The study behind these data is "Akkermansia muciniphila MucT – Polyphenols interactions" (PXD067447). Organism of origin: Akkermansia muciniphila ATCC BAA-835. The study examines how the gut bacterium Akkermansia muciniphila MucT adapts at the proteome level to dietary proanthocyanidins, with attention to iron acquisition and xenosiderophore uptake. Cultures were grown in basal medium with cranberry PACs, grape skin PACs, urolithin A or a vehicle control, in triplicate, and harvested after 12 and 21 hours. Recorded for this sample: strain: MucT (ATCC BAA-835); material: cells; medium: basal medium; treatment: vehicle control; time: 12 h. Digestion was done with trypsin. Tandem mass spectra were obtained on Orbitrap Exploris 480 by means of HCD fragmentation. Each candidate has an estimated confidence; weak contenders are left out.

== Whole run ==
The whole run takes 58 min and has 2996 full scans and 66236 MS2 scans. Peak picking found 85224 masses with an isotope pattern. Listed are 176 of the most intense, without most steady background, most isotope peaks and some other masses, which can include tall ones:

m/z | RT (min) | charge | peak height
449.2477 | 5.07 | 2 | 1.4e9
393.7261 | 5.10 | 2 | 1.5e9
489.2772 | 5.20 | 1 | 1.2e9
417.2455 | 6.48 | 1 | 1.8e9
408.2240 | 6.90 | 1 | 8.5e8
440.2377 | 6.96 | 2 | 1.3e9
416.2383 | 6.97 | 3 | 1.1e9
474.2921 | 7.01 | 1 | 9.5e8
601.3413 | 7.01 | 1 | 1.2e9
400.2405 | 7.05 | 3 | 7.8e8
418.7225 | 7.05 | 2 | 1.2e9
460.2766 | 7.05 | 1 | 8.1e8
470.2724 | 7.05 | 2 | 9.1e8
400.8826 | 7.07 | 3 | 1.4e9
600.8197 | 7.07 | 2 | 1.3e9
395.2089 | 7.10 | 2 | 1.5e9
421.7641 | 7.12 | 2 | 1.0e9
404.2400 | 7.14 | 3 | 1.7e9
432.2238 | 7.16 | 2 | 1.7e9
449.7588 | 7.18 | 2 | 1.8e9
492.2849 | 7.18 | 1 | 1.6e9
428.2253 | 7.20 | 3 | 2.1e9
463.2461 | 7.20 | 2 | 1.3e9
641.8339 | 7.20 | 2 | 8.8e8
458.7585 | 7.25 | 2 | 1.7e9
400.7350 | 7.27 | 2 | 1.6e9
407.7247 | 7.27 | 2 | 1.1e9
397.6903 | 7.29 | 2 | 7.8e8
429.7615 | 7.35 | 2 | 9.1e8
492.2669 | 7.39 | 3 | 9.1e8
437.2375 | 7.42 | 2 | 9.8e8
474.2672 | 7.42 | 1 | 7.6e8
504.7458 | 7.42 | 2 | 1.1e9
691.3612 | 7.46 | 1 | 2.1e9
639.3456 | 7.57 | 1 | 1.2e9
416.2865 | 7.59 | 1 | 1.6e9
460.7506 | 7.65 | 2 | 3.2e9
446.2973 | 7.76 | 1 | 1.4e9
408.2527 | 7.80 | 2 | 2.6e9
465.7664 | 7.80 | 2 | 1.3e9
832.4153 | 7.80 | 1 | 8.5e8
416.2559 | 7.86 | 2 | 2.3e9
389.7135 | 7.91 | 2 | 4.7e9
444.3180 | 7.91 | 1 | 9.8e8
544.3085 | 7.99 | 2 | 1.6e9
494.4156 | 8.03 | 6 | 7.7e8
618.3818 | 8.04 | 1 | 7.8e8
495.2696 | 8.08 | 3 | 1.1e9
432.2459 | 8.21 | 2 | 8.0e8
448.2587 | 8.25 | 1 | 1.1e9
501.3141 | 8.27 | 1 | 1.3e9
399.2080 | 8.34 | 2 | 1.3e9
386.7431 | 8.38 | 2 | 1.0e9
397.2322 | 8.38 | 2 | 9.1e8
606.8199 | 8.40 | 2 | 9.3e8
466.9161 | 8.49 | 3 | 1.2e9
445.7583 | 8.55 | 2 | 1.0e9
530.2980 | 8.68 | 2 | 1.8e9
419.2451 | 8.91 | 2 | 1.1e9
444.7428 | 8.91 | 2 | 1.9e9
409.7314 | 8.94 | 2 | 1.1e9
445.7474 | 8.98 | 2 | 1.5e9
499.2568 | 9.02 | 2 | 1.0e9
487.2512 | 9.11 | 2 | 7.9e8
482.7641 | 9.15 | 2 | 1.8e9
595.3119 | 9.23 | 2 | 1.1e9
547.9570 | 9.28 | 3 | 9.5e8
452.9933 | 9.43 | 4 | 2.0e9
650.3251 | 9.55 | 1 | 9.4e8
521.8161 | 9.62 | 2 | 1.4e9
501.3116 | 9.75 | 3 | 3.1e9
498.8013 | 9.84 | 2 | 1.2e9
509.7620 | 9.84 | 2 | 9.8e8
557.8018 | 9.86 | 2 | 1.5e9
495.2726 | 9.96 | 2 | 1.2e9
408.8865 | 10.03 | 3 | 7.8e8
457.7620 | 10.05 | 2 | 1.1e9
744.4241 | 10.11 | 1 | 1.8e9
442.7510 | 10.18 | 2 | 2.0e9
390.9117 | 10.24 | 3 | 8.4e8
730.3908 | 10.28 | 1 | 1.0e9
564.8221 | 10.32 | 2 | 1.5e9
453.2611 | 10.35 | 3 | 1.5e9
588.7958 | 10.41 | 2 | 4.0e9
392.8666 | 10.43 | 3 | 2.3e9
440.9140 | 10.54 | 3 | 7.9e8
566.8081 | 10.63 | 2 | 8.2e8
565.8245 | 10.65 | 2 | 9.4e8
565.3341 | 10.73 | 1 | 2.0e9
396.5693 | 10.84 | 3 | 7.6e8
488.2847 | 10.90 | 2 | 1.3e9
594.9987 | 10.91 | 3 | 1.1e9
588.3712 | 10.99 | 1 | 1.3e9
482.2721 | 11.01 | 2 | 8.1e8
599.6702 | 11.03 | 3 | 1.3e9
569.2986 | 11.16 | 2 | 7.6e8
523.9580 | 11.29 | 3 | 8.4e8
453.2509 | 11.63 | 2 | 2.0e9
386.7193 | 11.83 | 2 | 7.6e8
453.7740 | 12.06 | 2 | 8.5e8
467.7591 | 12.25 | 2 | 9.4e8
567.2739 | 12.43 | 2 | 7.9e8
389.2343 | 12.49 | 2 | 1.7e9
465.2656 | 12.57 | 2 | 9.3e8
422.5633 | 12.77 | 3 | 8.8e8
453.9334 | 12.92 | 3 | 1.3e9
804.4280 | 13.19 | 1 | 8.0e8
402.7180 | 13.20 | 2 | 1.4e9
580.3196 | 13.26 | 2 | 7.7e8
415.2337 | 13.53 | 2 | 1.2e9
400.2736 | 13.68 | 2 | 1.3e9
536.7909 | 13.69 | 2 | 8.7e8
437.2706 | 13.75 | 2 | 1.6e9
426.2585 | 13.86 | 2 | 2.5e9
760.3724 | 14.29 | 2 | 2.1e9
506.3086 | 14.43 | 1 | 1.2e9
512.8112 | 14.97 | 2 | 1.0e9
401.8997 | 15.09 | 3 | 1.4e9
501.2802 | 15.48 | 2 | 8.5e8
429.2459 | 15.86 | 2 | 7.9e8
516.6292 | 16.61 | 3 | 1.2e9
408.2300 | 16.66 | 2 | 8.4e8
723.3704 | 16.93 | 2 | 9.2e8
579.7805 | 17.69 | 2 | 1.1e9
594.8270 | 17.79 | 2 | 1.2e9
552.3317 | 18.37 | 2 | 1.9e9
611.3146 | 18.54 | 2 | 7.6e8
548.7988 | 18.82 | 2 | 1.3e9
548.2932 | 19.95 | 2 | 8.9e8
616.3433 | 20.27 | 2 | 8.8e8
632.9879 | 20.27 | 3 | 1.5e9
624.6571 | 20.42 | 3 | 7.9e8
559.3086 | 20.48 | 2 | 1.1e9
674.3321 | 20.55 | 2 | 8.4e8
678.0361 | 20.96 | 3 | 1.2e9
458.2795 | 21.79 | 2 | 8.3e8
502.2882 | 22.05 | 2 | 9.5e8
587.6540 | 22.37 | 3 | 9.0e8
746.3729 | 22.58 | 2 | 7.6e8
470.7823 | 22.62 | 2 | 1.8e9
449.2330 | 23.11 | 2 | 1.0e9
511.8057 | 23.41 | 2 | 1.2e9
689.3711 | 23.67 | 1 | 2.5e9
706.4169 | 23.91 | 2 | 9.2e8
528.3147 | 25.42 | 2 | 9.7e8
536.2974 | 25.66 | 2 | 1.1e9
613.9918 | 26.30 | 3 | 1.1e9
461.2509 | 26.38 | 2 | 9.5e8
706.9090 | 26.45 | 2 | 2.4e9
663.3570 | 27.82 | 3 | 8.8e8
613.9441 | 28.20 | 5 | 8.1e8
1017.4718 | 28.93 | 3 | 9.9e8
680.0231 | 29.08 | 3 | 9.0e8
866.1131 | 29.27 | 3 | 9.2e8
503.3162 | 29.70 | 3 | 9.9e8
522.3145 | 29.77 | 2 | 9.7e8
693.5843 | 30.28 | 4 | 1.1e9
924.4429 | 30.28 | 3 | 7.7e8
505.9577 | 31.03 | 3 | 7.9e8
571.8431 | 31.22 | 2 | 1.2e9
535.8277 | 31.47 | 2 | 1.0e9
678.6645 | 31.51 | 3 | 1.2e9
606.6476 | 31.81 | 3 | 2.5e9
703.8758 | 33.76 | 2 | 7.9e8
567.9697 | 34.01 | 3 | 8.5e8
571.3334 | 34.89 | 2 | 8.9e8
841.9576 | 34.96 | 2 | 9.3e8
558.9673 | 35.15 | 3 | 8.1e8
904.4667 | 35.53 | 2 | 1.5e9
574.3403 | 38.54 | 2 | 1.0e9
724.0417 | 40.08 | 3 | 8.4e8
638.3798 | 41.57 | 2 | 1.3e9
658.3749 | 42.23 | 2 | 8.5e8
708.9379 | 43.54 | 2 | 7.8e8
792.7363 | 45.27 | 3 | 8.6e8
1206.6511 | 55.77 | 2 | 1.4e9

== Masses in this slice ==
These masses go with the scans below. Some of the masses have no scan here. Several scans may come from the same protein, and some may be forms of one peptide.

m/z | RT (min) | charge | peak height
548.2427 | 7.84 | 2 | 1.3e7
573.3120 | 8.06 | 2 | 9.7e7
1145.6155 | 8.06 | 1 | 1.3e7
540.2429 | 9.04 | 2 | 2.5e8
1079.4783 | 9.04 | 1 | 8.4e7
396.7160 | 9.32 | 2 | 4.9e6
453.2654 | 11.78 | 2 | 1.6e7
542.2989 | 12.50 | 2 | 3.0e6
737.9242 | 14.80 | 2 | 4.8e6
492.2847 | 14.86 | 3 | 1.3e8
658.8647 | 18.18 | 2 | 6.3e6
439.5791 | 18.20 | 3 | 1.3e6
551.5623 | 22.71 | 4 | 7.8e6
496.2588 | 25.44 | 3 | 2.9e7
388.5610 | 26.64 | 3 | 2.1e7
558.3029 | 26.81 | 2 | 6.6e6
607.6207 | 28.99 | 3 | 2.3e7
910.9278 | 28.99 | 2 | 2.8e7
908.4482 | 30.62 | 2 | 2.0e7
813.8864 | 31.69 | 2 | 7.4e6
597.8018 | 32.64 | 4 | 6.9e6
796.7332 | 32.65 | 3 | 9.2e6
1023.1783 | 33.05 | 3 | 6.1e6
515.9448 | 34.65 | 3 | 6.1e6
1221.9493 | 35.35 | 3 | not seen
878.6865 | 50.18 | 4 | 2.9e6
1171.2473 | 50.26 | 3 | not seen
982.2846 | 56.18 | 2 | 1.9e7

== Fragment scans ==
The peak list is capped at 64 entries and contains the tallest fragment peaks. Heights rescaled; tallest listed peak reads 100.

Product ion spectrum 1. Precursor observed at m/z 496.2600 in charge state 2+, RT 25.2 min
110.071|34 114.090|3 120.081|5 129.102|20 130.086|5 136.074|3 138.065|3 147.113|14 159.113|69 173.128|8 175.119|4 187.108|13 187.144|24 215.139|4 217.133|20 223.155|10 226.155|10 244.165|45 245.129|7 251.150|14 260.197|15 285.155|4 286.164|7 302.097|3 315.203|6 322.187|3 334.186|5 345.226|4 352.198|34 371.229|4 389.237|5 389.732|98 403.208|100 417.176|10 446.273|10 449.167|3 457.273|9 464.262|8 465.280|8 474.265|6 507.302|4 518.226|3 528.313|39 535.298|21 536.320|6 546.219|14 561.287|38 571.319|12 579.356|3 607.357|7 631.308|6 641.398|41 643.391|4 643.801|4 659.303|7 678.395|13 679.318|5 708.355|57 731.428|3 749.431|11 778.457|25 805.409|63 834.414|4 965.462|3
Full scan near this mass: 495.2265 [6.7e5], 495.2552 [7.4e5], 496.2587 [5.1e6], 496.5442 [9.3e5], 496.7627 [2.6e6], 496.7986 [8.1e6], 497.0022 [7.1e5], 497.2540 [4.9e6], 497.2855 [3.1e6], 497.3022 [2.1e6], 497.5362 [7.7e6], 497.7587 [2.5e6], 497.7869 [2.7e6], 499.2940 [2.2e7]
Ion assignments:
403.208,y7^2+
159.113,a2
805.409,y7
708.355,y6
561.287,y5
129.102,y1-H2O
260.197,y2
147.113,y1
546.219,internal PFGDE
187.108,b2
417.176,internal PFGD
659.303,internal PFGDEL
389.237,y3
120.081,F immonium
130.086,y1-NH3
371.229,y3-H2O
449.167,internal FGDE
302.097,internal GDE
ID: SVPFGDELK
Confidence in the match: confident, 99%
Source protein: Phosphoribosyl-AMP cyclohydrolase (hisI, B2UPH1)

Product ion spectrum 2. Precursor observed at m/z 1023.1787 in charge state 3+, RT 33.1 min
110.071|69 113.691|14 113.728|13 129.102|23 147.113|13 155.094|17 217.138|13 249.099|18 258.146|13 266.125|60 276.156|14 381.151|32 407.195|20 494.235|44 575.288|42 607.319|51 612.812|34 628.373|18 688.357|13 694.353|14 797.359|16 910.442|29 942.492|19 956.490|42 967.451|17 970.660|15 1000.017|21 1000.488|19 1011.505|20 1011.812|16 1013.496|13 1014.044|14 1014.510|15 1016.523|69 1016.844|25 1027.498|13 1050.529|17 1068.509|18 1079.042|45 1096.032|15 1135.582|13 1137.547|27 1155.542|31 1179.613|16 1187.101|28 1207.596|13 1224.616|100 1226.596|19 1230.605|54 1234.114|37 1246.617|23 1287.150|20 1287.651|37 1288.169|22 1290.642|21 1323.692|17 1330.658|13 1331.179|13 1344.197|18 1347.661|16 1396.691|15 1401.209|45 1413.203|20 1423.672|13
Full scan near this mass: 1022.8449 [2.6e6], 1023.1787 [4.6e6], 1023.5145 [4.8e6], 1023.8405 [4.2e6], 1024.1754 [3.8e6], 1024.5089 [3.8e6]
Ion assignments:
1224.616,y11
110.071,H immonium
266.125,b2
1230.605,y24^2+
607.319,b5
1401.209,y27^2+
1079.042,y21^2+
494.235,b4
575.288,y5
956.490,y18^2+
1287.651,y25^2+ isotope
612.812,y11^2+
381.151,b3
1155.542,b11
910.442,b8
1187.101,y23^2+
1137.547,b11-H2O
1016.844,precursor-H2O^3+
129.102,y1-H2O
1246.617,b24^2+
1000.017,y19^2+
1287.150,y25^2+
407.195,y3
249.099,b2-NH3
1068.509,b10
1323.692,y12
967.451,b9
1050.529,y20^2+
797.359,b7
694.353,b6
276.156,y2
1330.658,b26^2+
1135.582,y22^2+
1207.596,y11-NH3
147.113,y1
258.146,y2-H2O
ID: HQDLLSCLGTSPGTGYLVPARNPNPAMEK isolated at M+1
Confidence in the match: confident, 99%
Source protein: Molybdopterin oxidoreductase, iron-sulfur binding subunit (Amuc_1214, B2URF4)

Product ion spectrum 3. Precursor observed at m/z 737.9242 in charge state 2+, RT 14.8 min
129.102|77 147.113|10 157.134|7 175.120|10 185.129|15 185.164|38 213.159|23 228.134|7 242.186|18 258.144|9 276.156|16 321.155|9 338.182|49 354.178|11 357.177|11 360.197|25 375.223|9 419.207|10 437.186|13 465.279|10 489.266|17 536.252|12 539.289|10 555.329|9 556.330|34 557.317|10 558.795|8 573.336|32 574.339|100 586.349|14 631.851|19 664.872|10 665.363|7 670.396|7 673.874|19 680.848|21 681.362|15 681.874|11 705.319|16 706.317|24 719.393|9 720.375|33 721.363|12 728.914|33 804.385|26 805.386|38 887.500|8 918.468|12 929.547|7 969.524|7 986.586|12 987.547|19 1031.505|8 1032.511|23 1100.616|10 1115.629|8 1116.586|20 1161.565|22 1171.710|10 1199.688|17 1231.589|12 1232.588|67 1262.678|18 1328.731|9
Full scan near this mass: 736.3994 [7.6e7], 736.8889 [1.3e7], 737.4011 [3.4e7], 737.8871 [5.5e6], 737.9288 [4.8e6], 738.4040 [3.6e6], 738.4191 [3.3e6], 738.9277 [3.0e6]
Ion assignments:
129.102,y1-H2O
185.164,a2
728.914,precursor-H2O^2+
213.159,b2
631.851,y11^2+
1262.678,y11
1199.688,b11
489.266,y4
276.156,y2
986.586,b9
1100.616,b10
147.113,y1
465.279,y8^2+
664.872,b12^2+
1328.731,b12
258.144,y2-H2O
375.223,y3
887.500,b8
1115.629,y10
929.547,y8
ID: IVFADRGKVNVEK
Confidence in the match: confident, 99%
Source protein: Phosphoribosyl-AMP cyclohydrolase (hisI, B2UPH1)

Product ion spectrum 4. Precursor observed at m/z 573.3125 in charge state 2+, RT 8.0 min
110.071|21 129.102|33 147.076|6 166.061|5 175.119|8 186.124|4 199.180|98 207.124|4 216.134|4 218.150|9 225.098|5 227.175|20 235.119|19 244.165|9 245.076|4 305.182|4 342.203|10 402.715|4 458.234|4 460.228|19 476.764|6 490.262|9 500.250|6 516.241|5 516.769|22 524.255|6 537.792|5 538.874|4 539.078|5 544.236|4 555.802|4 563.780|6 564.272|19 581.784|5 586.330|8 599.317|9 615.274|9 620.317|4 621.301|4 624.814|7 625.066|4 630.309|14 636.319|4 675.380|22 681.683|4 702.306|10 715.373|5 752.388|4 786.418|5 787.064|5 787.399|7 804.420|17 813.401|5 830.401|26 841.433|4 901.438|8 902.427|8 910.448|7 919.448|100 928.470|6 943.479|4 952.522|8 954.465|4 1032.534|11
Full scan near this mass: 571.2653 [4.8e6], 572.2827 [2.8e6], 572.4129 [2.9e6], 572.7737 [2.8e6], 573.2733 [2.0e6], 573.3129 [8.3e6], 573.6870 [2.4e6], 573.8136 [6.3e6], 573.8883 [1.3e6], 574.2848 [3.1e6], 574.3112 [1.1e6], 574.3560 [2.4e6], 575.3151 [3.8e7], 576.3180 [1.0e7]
Ion assignments:
919.448,y9
199.180,a2
516.769,y10^2+
675.380,y7
227.175,b2
460.228,y9^2+
804.420,y8
1032.534,y10
342.203,b3
218.150,y2
490.262,y5
901.438,y9-H2O
902.427,y9-NH3
787.399,y8-NH3
928.470,b9
786.418,y8-H2O
841.433,b8
305.182,y3
752.388,b7-H2O
245.076,internal DE
186.124,internal GK
216.134,internal SK
402.715,y8^2+
ID: LIDEGKNASKA
Confidence in the match: confident, 99%
Source protein: Type II toxin-antitoxin system RelE/ParE family toxin (Amuc_0462, B2UNI8)

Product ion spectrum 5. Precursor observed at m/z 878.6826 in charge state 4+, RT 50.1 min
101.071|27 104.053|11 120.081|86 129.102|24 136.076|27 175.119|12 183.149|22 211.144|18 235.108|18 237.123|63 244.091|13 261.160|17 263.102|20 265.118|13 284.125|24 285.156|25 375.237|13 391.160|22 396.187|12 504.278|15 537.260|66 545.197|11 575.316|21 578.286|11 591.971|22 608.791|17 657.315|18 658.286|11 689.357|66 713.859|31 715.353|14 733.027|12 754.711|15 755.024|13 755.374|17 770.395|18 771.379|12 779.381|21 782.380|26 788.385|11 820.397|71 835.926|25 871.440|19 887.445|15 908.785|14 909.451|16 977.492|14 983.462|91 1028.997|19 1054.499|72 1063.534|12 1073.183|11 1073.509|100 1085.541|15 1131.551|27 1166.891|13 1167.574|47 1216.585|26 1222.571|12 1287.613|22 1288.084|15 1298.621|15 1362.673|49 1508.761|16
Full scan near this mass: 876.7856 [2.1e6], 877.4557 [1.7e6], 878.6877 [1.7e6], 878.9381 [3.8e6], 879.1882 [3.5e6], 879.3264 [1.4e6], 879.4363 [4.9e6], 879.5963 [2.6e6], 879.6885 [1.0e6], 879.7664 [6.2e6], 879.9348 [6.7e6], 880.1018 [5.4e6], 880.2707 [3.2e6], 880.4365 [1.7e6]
Ion assignments:
983.462,y8
120.081,F immonium
1054.499,y9
820.397,y7
689.357,y6
1362.673,y24^2+
1167.574,y10
101.071,Q immonium
136.076,Y immonium
782.380,b21^3+
285.156,internal NGL
183.149,internal IP-CO
391.160,b3
575.316,y5
263.102,b2
235.108,a2
211.144,internal IP
1508.761,y13
1298.621,y11
504.278,y4
908.785,y24^3+
244.091,internal DQ
375.237,y3
175.119,y1
1063.534,y18^2+
104.053,M immonium
788.385,b7
545.197,b5-NH3
658.286,b6-NH3
ID: FDQNGLIPALAMDHITHEPLMLAYMNAESLR
Confidence in the match: confident, 99%
Source protein: Phosphoribosyl-AMP cyclohydrolase (hisI, B2UPH1)

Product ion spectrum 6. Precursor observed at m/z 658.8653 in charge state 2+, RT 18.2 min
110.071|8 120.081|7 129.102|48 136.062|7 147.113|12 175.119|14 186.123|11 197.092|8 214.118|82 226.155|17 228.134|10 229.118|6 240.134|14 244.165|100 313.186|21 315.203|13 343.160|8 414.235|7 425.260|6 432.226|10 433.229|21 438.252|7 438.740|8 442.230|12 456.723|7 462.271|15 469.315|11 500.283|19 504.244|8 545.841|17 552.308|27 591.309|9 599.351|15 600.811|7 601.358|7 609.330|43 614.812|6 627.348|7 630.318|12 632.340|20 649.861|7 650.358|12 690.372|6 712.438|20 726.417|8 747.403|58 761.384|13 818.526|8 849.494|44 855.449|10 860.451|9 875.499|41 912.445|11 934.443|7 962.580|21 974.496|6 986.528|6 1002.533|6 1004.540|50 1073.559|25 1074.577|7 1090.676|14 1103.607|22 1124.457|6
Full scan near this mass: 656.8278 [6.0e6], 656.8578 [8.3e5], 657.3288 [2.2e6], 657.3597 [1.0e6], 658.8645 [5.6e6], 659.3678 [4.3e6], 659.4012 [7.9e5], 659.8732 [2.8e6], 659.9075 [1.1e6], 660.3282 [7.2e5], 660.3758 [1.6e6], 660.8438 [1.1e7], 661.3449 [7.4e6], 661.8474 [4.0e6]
Ion assignments:
244.165,y2
214.118,b2
747.403,y7
1004.540,y9
129.102,y1-H2O
609.330,y11^2+
875.499,y8
552.308,y10^2+
1073.559,b10
1103.607,y10
313.186,b3
226.155,y2-H2O
462.271,y4
599.351,a6
315.203,y3
147.113,y1
442.230,b4
186.123,a2
855.449,b8
591.309,y5
343.160,internal NVE
197.092,b2-NH3
726.417,b7
414.235,a4
438.252,y8^2+
120.081,F immonium
600.811,y11-NH3^2+
627.348,b6
649.861,precursor-H2O^2+
229.118,internal VE
986.528,y9-H2O
1002.533,b9
ID: VNVEKGVEFAPK
Confidence in the match: confident, 99%
Source protein: Phosphoribosyl-AMP cyclohydrolase (hisI, B2UPH1)

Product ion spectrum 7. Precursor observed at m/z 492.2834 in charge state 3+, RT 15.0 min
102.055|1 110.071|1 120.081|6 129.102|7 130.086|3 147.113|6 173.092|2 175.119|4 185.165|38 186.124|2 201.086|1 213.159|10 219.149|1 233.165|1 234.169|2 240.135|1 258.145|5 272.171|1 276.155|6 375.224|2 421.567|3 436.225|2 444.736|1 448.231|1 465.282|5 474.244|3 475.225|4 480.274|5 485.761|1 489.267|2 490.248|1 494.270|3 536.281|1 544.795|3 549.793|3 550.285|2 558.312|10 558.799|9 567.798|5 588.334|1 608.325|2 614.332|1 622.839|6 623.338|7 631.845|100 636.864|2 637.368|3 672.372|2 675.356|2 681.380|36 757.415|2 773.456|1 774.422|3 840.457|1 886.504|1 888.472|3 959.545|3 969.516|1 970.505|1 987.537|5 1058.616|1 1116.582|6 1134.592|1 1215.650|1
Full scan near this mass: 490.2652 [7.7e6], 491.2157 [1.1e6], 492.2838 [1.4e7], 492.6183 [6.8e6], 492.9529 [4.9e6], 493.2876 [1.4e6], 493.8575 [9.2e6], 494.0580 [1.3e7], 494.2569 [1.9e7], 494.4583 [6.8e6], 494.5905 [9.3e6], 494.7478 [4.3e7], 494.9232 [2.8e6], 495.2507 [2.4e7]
Same neutral mass as scan 3, at another charge and at about the same time. Recurring here: scan 3's b2, y1, y2, y3, y4, y8^2+ and y11^2+.
Ion assignments:
631.845,y11^2+
185.165,a2
681.380,y12^2+
558.312,y10^2+
213.159,b2
623.338,y11-NH3^2+
129.102,y1-H2O
622.839,y11-H2O^2+
120.081,F immonium
147.113,y1
276.155,y2
465.282,y8^2+
258.145,y2-H2O
130.086,y1-NH3
549.793,y10-NH3^2+
421.567,y11^3+
489.267,y4
672.372,y12-H2O^2+
186.124,internal GK
375.224,y3
102.055,E immonium
773.456,y7
588.334,y5
ID: IVFADRGKVNVEK
Confidence in the match: confident, 99%
Source protein: Phosphoribosyl-AMP cyclohydrolase (hisI, B2UPH1)

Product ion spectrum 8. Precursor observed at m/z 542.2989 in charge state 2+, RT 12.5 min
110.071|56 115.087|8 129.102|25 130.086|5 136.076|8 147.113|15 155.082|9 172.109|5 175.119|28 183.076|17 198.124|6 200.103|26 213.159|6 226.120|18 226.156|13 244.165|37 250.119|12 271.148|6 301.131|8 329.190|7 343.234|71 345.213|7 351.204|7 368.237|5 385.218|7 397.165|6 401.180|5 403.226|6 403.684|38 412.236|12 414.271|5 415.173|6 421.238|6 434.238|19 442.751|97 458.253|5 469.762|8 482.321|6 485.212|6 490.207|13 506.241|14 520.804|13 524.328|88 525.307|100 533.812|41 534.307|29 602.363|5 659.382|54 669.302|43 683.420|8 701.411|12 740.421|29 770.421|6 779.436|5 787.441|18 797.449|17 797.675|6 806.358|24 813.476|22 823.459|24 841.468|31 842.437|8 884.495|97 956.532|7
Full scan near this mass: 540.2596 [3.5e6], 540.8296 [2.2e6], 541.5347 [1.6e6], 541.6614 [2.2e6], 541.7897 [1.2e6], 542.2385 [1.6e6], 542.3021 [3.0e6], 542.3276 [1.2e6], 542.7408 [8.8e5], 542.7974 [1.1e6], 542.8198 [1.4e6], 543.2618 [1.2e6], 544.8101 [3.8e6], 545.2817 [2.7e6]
Ion assignments:
442.751,y9^2+
884.495,y9
659.382,y7
175.119,y1
200.103,b2
434.238,y9-NH3^2+
787.441,y8
183.076,b2-NH3
385.218,y8-H2O^2+
770.421,y8-NH3
602.363,y6
172.109,a2
ID: AQPQGGGVTLR
Confidence in the match: confident, 99%
Source protein: Phosphoribosyl-AMP cyclohydrolase (hisI, B2UPH1)
Likely interfering peptide: NYHYCVER/2 at m/z 542.24, with y3 403.226, b3 415.173, y4 506.241, y5 669.302, y6 806.358

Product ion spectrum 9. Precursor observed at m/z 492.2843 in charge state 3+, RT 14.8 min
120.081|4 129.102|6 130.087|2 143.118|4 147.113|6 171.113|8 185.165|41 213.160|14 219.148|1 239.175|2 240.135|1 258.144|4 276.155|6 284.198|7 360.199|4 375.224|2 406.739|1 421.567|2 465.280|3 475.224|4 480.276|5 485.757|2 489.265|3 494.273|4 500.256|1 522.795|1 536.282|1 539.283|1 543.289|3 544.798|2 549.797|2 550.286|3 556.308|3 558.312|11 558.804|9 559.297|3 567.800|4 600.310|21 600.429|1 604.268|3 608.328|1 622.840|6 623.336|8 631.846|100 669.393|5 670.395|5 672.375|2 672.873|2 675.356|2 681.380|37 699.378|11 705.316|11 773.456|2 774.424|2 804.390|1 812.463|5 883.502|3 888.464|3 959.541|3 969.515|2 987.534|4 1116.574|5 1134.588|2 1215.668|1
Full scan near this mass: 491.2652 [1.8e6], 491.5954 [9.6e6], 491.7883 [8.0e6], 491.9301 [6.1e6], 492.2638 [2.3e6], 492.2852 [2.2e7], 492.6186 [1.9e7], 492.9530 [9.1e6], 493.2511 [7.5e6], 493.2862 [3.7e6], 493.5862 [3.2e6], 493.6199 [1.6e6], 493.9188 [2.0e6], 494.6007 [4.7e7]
Same precursor as scan 7 and at about the same time. Recurring here: that scan's y3, y4, y7, y8^2+, y10^2+, y11^2+, y11^3+ and y12^2+.
Ion assignments:
631.846,y11^2+
185.165,a2
681.380,y12^2+
213.160,b2
558.312,y10^2+
623.336,y11-NH3^2+
129.102,y1-H2O
622.840,y11-H2O^2+
147.113,y1
276.155,y2
258.144,y2-H2O
120.081,F immonium
465.280,y8^2+
489.265,y4
672.873,y12-NH3^2+
421.567,y11^3+
549.797,y10-NH3^2+
375.224,y3
130.087,y1-NH3
672.375,y12-H2O^2+
773.456,y7
522.795,y9^2+
ID: IVFADRGKVNVEK
Confidence in the match: confident, 99%
Source protein: Phosphoribosyl-AMP cyclohydrolase (hisI, B2UPH1)
Likely interfering peptide: LKAENIVTEDGQR/3 at m/z 491.59, with y3 360.199, y4 475.224, b5 556.308, y5 604.268, b6 669.393, y6 705.316, y7 804.390

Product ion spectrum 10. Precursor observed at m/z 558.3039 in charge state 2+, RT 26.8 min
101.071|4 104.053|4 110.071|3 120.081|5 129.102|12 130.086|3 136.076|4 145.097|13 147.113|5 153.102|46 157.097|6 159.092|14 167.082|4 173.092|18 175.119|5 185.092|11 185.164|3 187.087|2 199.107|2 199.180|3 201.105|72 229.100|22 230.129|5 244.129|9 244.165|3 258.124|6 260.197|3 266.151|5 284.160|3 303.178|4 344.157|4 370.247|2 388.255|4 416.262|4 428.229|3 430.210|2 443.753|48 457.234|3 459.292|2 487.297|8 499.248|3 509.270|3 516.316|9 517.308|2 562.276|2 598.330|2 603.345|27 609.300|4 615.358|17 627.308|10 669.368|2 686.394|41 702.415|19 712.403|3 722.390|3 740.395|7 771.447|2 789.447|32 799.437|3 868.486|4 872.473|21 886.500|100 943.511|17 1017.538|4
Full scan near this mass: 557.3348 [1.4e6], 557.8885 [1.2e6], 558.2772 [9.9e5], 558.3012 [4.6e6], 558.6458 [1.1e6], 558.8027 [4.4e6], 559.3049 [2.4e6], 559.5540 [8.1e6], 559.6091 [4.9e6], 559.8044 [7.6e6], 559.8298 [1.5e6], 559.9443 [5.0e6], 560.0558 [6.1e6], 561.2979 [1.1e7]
Ion assignments:
686.394,y6
872.473,y7
173.092,b2
943.511,y8
615.358,y5
159.092,W immonium
145.097,a2
244.129,b3
487.297,y4
175.119,y1
101.071,Q immonium
303.178,y2
416.262,y3
428.229,y7-NH3^2+
669.368,y6-NH3
598.330,y5-NH3
430.210,b4
ID: TAAWAQALQR
Confidence in the match: confident, 99%
Source protein: Molybdopterin oxidoreductase, iron-sulfur binding subunit (Amuc_1214, B2URF4)

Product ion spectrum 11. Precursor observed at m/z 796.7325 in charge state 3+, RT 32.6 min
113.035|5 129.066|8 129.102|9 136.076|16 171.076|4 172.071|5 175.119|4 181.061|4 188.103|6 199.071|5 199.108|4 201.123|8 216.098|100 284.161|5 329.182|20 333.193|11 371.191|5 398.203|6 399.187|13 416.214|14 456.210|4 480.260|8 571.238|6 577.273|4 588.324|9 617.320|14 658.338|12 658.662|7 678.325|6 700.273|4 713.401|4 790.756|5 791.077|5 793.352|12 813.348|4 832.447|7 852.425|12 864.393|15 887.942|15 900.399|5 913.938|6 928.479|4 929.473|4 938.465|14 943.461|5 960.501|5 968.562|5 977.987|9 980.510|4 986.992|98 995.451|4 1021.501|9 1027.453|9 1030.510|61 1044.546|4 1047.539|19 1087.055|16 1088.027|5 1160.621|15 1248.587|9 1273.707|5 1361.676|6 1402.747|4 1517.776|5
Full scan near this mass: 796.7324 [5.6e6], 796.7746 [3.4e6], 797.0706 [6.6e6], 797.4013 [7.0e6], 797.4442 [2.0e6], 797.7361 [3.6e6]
Ion assignments:
216.098,b2
986.992,y17^2+
1030.510,y18^2+
329.182,b3
1047.539,y8
1087.055,y19^2+
887.942,y15^2+
1160.621,y9
617.320,y4
938.465,y16^2+
416.214,b4
399.187,b4-NH3
852.425,y14^2+
333.193,y2
977.987,y17-H2O^2+
129.102,y1-H2O
1021.501,y18-H2O^2+
201.123,internal IS
480.260,y3
129.066,internal AG
832.447,y6
398.203,b4-H2O
188.103,a2
571.238,internal PTAGED
1273.707,y10
960.501,y7
199.071,b2-NH3
1517.776,y12
1402.747,y11
199.108,internal PT
456.210,internal PTAGE
ID: TNISPTAGEDEILSQSKHFWK
Confidence in the match: confident, 99%
Source protein: Type II toxin-antitoxin system RelE/ParE family toxin (Amuc_0462, B2UNI8)

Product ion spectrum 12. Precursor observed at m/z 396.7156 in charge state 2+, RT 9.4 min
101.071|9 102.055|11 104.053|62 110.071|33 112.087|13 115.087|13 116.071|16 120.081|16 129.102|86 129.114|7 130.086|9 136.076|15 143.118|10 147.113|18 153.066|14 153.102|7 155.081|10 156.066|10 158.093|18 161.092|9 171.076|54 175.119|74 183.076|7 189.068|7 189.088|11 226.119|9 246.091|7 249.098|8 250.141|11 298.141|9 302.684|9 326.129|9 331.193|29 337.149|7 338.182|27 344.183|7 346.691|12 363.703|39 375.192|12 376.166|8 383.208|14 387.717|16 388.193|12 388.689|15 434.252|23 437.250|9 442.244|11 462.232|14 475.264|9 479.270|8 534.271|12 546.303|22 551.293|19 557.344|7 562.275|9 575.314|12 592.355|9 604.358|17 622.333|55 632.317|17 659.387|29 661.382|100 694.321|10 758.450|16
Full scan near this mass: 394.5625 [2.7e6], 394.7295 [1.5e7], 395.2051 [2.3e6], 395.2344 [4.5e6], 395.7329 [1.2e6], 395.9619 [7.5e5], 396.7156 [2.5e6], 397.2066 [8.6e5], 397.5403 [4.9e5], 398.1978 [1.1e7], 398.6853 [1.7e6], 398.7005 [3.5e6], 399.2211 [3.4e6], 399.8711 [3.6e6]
Ion assignments:
661.382,y6
175.119,y1
104.053,M immonium
331.193,y6^2+
434.252,y3
158.093,y1-NH3
604.358,y5
112.087,R-NH3 immonium
302.684,y5^2+
189.068,b2
129.114,R immonium
246.091,b3
ID: MGGIMKR
Confidence in the match: fairly confident, 95%
Source protein: Proton-translocating NADH-quinone oxidoreductase, chain L (Amuc_1606, B2ULN9)

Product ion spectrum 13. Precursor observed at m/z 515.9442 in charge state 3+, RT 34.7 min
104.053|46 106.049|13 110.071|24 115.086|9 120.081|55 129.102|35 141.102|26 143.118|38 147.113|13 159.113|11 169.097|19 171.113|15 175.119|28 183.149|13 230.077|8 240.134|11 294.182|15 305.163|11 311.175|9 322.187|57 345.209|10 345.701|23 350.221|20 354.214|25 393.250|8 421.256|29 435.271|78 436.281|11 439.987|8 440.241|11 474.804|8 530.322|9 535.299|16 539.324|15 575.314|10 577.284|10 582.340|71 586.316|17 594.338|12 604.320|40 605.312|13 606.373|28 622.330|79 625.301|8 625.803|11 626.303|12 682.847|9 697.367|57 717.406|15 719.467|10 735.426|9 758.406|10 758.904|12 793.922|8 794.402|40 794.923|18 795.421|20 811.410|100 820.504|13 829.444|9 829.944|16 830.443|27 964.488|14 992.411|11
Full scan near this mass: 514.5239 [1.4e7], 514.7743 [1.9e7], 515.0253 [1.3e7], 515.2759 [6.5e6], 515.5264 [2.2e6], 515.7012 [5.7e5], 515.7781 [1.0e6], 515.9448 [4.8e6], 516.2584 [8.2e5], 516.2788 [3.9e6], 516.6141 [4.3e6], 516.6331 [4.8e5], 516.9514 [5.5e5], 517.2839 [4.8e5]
Ion assignments:
811.410,y6
622.330,b6
435.271,y3
582.340,y4
697.367,y5
322.187,y2
120.081,F immonium
604.320,b6-H2O
421.256,b4
175.119,y1
110.071,H immonium
350.221,b3
535.299,b5
717.406,b7-H2O
964.488,b9
594.338,a6
305.163,y2-NH3
230.077,internal ND
ID: VLHANSLNDFLFR
Confidence in the match: confident, 99%
Source protein: Type II toxin-antitoxin system RelE/ParE family toxin (Amuc_0462, B2UNI8)

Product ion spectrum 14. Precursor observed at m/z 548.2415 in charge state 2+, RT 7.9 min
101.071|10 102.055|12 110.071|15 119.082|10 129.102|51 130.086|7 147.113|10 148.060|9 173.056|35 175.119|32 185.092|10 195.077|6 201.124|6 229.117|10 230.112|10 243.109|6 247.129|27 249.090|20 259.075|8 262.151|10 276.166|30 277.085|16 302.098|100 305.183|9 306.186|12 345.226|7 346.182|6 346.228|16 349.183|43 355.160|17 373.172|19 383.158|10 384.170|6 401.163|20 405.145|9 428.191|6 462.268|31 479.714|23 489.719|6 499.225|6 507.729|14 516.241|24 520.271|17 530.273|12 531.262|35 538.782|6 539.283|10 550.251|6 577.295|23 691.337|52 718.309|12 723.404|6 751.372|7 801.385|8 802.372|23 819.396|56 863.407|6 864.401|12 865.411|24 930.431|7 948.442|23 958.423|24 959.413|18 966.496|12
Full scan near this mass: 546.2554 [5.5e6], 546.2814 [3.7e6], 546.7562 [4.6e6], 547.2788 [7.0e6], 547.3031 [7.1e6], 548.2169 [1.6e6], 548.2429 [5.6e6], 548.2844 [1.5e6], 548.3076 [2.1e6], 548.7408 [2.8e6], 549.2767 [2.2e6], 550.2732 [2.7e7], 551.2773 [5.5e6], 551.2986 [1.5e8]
Ion assignments:
819.396,y7
691.337,y6
349.183,y3
175.119,y1
462.268,y4
516.241,precursor-CH4SO^2+
948.442,y8
802.372,y7-NH3
577.295,y5
249.090,a2
277.085,b2
102.055,E immonium
101.071,Q immonium
262.151,y2
405.145,b3
801.385,y7-H2O
259.075,b2-H2O
930.431,y8-H2O
ID: M[Oxidation]EQNDISSR
Confidence in the match: confident, 99%
Source protein: Phosphoribosyl-AMP cyclohydrolase (hisI, B2UPH1)

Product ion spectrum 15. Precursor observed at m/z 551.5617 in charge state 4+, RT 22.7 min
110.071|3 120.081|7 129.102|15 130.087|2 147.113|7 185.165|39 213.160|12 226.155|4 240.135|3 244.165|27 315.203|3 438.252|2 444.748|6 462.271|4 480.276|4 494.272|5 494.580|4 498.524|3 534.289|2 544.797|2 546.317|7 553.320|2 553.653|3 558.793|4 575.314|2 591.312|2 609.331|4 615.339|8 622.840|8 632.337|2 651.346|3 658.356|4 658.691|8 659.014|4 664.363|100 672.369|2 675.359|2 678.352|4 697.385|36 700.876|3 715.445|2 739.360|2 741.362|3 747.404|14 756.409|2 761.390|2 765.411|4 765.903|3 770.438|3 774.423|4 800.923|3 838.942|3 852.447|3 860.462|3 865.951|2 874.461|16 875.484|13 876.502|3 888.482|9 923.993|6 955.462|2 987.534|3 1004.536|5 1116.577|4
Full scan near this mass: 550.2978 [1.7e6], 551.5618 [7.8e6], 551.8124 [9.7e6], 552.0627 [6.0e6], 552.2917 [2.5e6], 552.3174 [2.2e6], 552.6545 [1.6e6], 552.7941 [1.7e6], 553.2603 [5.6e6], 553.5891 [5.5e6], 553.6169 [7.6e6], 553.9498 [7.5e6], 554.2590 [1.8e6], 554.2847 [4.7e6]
Compared with scan 3, the neutral mass is about 728.38 Da heavier. Shared peaks include that scan's b2 and y1. Shifted by that mass: that scan's y2 to 1004.536 (y9 here).
Ion assignments:
664.363,y18^3+
185.165,a2
697.385,y19^3+
244.165,y2
129.102,y1-H2O
747.404,y7
213.160,b2
615.339,y17^3+
120.081,F immonium
147.113,y1
1004.536,y9
226.155,y2-H2O
462.271,y4
609.331,y11^2+
553.653,y15^3+ isotope
498.524,y18^4+
315.203,y3
130.087,y1-NH3
672.369,y6-H2O
438.252,y8^2+
591.312,y5
553.320,y15^3+
ID: IVFADRGKVNVEKGVEFAPK
Confidence in the match: confident, 99%
Source protein: Phosphoribosyl-AMP cyclohydrolase (hisI, B2UPH1)

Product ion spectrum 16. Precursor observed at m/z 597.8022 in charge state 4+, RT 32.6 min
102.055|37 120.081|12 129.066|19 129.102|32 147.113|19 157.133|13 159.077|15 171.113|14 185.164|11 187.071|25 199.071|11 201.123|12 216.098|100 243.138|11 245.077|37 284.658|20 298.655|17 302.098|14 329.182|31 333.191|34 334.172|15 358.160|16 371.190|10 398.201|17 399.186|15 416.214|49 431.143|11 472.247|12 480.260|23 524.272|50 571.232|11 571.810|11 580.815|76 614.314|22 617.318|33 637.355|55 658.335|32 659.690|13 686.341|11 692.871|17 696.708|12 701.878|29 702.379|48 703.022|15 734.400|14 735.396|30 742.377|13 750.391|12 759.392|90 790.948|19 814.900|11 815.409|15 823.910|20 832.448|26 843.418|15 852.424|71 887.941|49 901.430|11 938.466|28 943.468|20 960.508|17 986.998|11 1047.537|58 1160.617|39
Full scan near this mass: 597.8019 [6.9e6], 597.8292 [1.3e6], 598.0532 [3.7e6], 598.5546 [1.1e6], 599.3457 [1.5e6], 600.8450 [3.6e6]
Same neutral mass as scan 11, at another charge and at about the same time. Shared peaks include that scan's y6, y7, y8, y9, y14^2+, y15^2+, y16^2+ and y17^2+.
Ion assignments:
216.098,b2
759.392,y12^2+
580.815,y9^2+
852.424,y14^2+
1047.537,y8
637.355,y10^2+
524.272,y8^2+
416.214,b4
887.941,y15^2+
702.379,y11^2+ isotope
1160.617,y9
102.055,E immonium
245.077,internal ED
333.191,y2
617.318,y4
129.102,y1-H2O
658.335,y17^3+
329.182,b3
701.878,y11^2+
938.466,y16^2+
832.448,y6
187.071,internal GE
480.260,y3
614.314,b6
823.910,y13^2+
147.113,y1
129.066,internal AG
398.201,b4-H2O
692.871,y11-H2O^2+
960.508,y7
358.160,internal DEI
399.186,b4-NH3
159.077,internal GE-CO
843.418,y14-H2O^2+
815.409,y13-H2O^2+ isotope
302.098,internal GED
742.377,b8
120.081,F immonium
750.391,y12-H2O^2+
201.123,internal IS
472.247,y7-NH3^2+
814.900,y13-H2O^2+
431.143,internal GEDE
986.998,y17^2+
571.810,y9-H2O^2+
199.071,b2-NH3
571.232,internal PTAGED
ID: TNISPTAGEDEILSQSKHFWK
Confidence in the match: confident, 99%
Source protein: Type II toxin-antitoxin system RelE/ParE family toxin (Amuc_0462, B2UNI8)

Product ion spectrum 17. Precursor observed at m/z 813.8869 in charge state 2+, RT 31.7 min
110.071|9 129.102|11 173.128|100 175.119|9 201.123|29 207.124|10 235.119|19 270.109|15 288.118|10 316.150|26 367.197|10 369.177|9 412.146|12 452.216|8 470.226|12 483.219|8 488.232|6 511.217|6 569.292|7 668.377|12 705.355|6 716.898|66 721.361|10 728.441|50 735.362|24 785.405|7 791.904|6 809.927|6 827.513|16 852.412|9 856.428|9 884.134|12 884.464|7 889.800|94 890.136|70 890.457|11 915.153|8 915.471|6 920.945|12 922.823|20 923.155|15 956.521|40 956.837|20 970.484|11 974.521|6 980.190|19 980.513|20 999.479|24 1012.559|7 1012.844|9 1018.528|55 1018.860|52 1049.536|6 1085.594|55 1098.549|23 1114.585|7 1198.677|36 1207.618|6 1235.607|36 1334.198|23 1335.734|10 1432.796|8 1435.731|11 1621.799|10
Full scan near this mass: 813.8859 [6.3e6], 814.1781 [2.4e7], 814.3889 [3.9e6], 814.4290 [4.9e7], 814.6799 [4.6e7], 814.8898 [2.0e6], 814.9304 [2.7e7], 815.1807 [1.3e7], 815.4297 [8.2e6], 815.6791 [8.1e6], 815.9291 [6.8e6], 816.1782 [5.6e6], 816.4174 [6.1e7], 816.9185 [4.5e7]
Ion assignments:
999.479,y9
1098.549,y10
412.146,b5-H2O
129.102,y1-H2O
367.197,y3
288.118,a3
852.412,y8
511.217,b6-H2O
ID: EADGGVVFDAEAVYGK
Confidence in the match: fairly confident, 90%
Source protein: Phosphoribosyl-AMP cyclohydrolase (hisI, B2UPH1)
Likely interfering peptide: SLDATVPYYRDALGLGEPHIEEVPTQKVR/4 at m/z 814.18, with y1 175.119, b2 201.123, b3 316.150, b5 488.232, y6 728.441, y7 827.513, y9 1085.594, y10 1198.677, y11 1335.734, y12 1432.796

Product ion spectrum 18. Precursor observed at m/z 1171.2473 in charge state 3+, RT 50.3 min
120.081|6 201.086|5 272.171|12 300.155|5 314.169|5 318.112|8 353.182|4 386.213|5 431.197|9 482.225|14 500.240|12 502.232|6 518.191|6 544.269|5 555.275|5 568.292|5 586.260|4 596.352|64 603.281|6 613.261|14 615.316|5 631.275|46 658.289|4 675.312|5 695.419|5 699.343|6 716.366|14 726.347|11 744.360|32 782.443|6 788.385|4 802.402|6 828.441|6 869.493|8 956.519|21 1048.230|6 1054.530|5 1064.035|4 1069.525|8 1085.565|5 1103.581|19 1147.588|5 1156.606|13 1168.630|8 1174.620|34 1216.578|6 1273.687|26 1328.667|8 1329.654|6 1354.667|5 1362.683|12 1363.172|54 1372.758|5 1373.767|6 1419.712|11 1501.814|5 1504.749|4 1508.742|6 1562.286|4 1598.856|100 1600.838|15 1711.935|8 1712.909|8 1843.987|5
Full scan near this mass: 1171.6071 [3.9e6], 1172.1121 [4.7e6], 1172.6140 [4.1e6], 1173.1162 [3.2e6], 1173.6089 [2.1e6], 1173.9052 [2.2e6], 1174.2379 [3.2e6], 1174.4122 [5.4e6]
Same neutral mass as scan 5, in a different charge state and at about the same time. The peaks in common include scan 5's b7, y13 and y24^2+.
Ion assignments:
1362.683,y24^2+
802.402,y7-H2O
1508.742,y13
120.081,F immonium
675.312,b6
1054.530,y18-H2O^2+
658.289,b6-NH3
1504.749,b27^2+
788.385,b7
ID: FDQNGLIPALAMDHITHEPLMLAYMNAESLR
Confidence in the match: tentative, 60%
Runners-up: something else, tentative, 40%
Source protein: Phosphoribosyl-AMP cyclohydrolase (hisI, B2UPH1), if the peptide is right
Likely interfering peptide: EAIGEMLPEVVAFSSSVPLNPR/2 at m/z 1171.61, with b2 201.086, y2 272.171, b3 314.169, y3 386.213, b5 500.240, y5 596.352, b6 631.275, y6 695.419, b7 744.360, y8 869.493, y9 956.519, b10 1069.525, y10 1103.581, y11 1174.620, y12 1273.687, y13 1372.758, y14 1501.814, y15 1598.856, y16 1711.935

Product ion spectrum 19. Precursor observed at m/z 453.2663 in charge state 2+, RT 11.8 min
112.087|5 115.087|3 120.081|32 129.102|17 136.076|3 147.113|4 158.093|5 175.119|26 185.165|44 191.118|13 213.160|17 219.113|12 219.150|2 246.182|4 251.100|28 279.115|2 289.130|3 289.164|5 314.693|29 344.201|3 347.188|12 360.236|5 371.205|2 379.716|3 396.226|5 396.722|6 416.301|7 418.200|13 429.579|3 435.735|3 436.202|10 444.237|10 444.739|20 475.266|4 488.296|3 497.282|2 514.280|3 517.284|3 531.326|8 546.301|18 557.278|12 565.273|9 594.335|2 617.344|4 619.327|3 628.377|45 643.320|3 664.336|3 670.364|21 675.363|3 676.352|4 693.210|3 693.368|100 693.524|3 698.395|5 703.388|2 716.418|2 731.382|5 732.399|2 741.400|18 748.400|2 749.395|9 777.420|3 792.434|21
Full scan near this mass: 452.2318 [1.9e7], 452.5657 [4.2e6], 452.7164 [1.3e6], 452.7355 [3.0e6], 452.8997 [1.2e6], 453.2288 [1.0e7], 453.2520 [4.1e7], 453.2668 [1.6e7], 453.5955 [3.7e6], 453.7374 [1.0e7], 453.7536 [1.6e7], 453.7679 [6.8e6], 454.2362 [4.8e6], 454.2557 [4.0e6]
Relative to scan 7, this peptide measures about 569.31 Da lighter. The peaks in common include that scan's b2 and y1. Shifted by that mass, divided by the ion's charge: that scan's y11^2+ to 347.188 (y6^2+ here), y12^2+ to 396.722 (y7^2+ here).
Ion assignments:
693.368,y6
185.165,a2
120.081,F immonium
792.434,y7
741.400,b7-H2O
213.160,b2
129.102,y1-H2O
347.188,y6^2+
396.722,y7^2+
360.236,y3
112.087,R-NH3 immonium
475.266,y4
147.113,y1
675.363,y6-H2O
371.205,b7-H2O^2+
ID: IVFADRGK
Confidence in the match: confident, 98%
Source protein: Phosphoribosyl-AMP cyclohydrolase (hisI, B2UPH1)
Likely interfering peptide: FAIREGGR/2 at m/z 453.25, with y1 175.119, b2 219.113, y3 289.164, b4 488.296, b5 617.344, b7 731.382

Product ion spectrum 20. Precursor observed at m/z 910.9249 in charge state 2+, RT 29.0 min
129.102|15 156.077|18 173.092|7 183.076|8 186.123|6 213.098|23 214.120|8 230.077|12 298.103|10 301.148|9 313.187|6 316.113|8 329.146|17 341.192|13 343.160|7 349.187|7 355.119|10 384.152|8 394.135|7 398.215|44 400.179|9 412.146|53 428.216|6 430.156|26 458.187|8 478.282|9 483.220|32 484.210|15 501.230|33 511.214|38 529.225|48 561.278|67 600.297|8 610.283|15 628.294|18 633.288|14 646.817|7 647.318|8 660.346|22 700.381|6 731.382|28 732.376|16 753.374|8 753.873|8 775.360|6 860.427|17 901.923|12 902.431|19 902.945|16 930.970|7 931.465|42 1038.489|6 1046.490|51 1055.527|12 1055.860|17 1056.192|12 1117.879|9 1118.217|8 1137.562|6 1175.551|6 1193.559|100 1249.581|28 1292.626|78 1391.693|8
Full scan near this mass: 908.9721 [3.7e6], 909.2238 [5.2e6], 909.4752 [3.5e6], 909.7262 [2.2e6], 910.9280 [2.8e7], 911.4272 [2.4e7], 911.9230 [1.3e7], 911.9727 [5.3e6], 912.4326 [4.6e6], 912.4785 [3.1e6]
Compared with scan 17, the neutral mass is about 194.08 Da heavier. Shifted by that mass: scan 17's y3 to 561.278 (y5 here), y8 to 1046.490 (y10 here), y9 to 1193.559 (y11 here), y10 to 1292.626 (y12 here).
Ion assignments:
1193.559,y11
1292.626,y12
561.278,y5
412.146,b5-H2O
1046.490,y10
529.225,b6
398.215,y4
931.465,y9
511.214,b6-H2O
501.230,a6
731.382,y7
430.156,b5
213.098,y2
660.346,y6
902.431,precursor-H2O^2+ isotope
628.294,b7
156.077,y1
329.146,internal DGGV
860.427,y8
610.283,b7-H2O
341.192,y3
230.077,internal DGG
901.923,precursor-H2O^2+
298.103,b3-H2O
1391.693,y13
647.318,y12^2+ isotope
753.873,y15^2+ isotope
183.076,b2-H2O
753.374,y15^2+
600.297,a7
316.113,b3
214.120,internal GGV
349.187,internal YGK
173.092,a2
646.817,y12^2+
313.187,internal GGVV
1175.551,y11-H2O
775.360,b8
186.123,internal GK
ID: EADGGVVFDAEAVYGKGH
Confidence in the match: confident, 99%
Source protein: Phosphoribosyl-AMP cyclohydrolase (hisI, B2UPH1)

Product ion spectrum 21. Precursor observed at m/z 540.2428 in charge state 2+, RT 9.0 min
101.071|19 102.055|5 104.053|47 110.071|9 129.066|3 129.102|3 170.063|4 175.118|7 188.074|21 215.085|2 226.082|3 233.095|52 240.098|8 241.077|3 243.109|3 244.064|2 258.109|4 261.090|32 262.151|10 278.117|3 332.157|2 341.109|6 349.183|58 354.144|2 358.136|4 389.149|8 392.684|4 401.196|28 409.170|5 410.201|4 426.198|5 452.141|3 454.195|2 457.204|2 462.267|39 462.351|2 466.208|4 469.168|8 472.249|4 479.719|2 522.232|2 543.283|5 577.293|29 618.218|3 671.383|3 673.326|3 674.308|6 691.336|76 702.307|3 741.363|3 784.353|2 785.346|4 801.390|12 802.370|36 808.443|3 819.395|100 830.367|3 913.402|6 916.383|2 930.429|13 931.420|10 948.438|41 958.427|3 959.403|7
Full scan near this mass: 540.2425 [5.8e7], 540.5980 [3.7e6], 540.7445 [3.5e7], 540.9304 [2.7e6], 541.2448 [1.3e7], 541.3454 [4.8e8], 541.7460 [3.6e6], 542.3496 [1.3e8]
Relative to scan 14, this peptide measures about 16.00 Da lighter. The peaks in common include scan 14's y1, y2, y3, y4, y5, y6, y7 and y8. Shifted by that mass: scan 14's b2 to 261.090, b3 to 389.149.
Ion assignments:
819.395,y7
691.336,y6
349.183,y3
233.095,a2
104.053,M immonium
948.438,y8
462.267,y4
802.370,y7-NH3
261.090,b2
577.293,y5
401.196,y7-H2O^2+
101.071,Q immonium
930.429,y8-H2O
801.390,y7-H2O
931.420,y8-NH3
262.151,y2
240.098,internal EQ-H2O
389.149,b3
175.118,y1
674.308,y6-NH3
102.055,E immonium
358.136,internal QND
258.109,internal EQ
466.208,y8-NH3^2+
410.201,y7^2+
618.218,b5
243.109,internal QN
673.326,y6-H2O
332.157,y3-NH3
ID: MEQNDISSR
Confidence in the match: confident, 99%
Source protein: Phosphoribosyl-AMP cyclohydrolase (hisI, B2UPH1)

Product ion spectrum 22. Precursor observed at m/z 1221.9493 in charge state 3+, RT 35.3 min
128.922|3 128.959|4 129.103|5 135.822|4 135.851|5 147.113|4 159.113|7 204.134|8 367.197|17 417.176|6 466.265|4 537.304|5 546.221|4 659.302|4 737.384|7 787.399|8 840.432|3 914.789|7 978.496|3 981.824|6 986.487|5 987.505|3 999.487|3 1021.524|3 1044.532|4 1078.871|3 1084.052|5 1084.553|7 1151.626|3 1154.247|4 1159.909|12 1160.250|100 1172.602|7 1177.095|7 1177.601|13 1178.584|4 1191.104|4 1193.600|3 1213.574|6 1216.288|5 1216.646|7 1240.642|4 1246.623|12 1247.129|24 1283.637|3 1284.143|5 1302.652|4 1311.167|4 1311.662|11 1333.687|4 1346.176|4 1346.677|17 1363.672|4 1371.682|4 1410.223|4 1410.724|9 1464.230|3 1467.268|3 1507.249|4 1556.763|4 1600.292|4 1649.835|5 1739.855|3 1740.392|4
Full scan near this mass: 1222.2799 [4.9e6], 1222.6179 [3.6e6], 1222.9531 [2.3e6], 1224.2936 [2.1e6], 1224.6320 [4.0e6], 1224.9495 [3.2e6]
Ion assignments:
1247.129,y25^2+ isotope
367.197,y3
1177.601,b23^2+ isotope
1246.623,y25^2+
1159.909,y34^3+
1311.662,y13
1410.724,y28^2+ isotope
204.134,y2
1084.553,b21^2+ isotope
1172.602,b11
737.384,y7
1177.095,b23^2+
159.113,a2
417.176,internal PFGD
1649.835,b17-H2O
129.103,y1-H2O
1216.288,precursor-NH3^3+
1284.143,b26^2+ isotope
1084.052,b21^2+
537.304,y5
659.302,internal PFGDEL
466.265,y4
546.221,internal PFGDE
1346.176,y27^2+
1410.223,y28^2+
1044.532,b10
147.113,y1
1464.230,b29^2+
999.487,y9
1283.637,b26^2+
ID: SVPFGDELKAQPQGGGVTLREADGGVVFDAEAVYGK
Confidence in the match: fairly confident, 90%
Source protein: Phosphoribosyl-AMP cyclohydrolase (hisI, B2UPH1)

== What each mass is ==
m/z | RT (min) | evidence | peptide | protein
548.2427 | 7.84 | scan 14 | M[Oxidation]EQNDISSR | hisI
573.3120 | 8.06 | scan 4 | LIDEGKNASKA | Type II toxin-antitoxin system RelE/ParE family toxin (B2UNI8)
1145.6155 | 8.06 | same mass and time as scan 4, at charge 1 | LIDEGKNASKA | Type II toxin-antitoxin system RelE/ParE family toxin (B2UNI8)
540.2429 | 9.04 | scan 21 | MEQNDISSR | hisI
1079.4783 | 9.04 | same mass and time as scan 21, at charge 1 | MEQNDISSR | hisI
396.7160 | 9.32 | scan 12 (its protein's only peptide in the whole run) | MGGIMKR | Proton-translocating NADH-quinone oxidoreductase, chain L (B2ULN9) (rests on one peptide)
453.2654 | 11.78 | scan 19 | IVFADRGK | hisI
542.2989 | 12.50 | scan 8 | AQPQGGGVTLR | hisI
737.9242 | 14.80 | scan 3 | IVFADRGKVNVEK | hisI
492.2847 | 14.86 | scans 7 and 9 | IVFADRGKVNVEK | hisI
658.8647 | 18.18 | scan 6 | VNVEKGVEFAPK | hisI
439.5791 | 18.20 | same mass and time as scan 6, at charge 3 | VNVEKGVEFAPK | hisI
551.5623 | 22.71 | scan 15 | IVFADRGKVNVEKGVEFAPK | hisI
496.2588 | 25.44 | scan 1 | SVPFGDELK | hisI
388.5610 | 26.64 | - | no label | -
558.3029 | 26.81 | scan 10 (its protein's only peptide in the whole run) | TAAWAQALQR | Molybdopterin oxidoreductase, iron-sulfur binding subunit (B2URF4) (rests on one peptide)
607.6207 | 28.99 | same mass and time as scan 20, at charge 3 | EADGGVVFDAEAVYGKGH | hisI
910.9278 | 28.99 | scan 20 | EADGGVVFDAEAVYGKGH | hisI
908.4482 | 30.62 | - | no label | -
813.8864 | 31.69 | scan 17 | EADGGVVFDAEAVYGK | hisI
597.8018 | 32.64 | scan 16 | TNISPTAGEDEILSQSKHFWK | Type II toxin-antitoxin system RelE/ParE family toxin (B2UNI8)
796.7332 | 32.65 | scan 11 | TNISPTAGEDEILSQSKHFWK | Type II toxin-antitoxin system RelE/ParE family toxin (B2UNI8)
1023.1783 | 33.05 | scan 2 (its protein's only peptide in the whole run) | HQDLLSCLGTSPGTGYLVPARNPNPAMEK isolated at M+1 | Molybdopterin oxidoreductase, iron-sulfur binding subunit (B2URF4) (rests on one peptide)
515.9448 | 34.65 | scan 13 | VLHANSLNDFLFR | Type II toxin-antitoxin system RelE/ParE family toxin (B2UNI8)
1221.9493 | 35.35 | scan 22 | SVPFGDELKAQPQGGGVTLREADGGVVFDAEAVYGK | hisI
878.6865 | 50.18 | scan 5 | FDQNGLIPALAMDHITHEPLMLAYMNAESLR | hisI
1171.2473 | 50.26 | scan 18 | FDQNGLIPALAMDHITHEPLMLAYMNAESLR (uncertain) | hisI, if the peptide is right
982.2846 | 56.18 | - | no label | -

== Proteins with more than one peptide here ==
- Scans 1, 3, 5, 6, 7, 8, 9, 14, 15, 17, 19, 20, 21 and 22: 11 peptides of Phosphoribosyl-AMP cyclohydrolase (hisI, B2UPH1). These scans cover residues 1-60 and 126-163 of its 163 residues. Scan 18 may belong here too.
- Scans 2 and 10: 2 peptides of Molybdopterin oxidoreductase, iron-sulfur binding subunit (Amuc_1214, B2URF4). These scans cover residues 497-506 and 935-963 of its 963 residues.
- Scans 4, 11, 13 and 16: 3 peptides of Type II toxin-antitoxin system RelE/ParE family toxin (Amuc_0462, B2UNI8). These scans cover residues 78-122 of its 122 residues.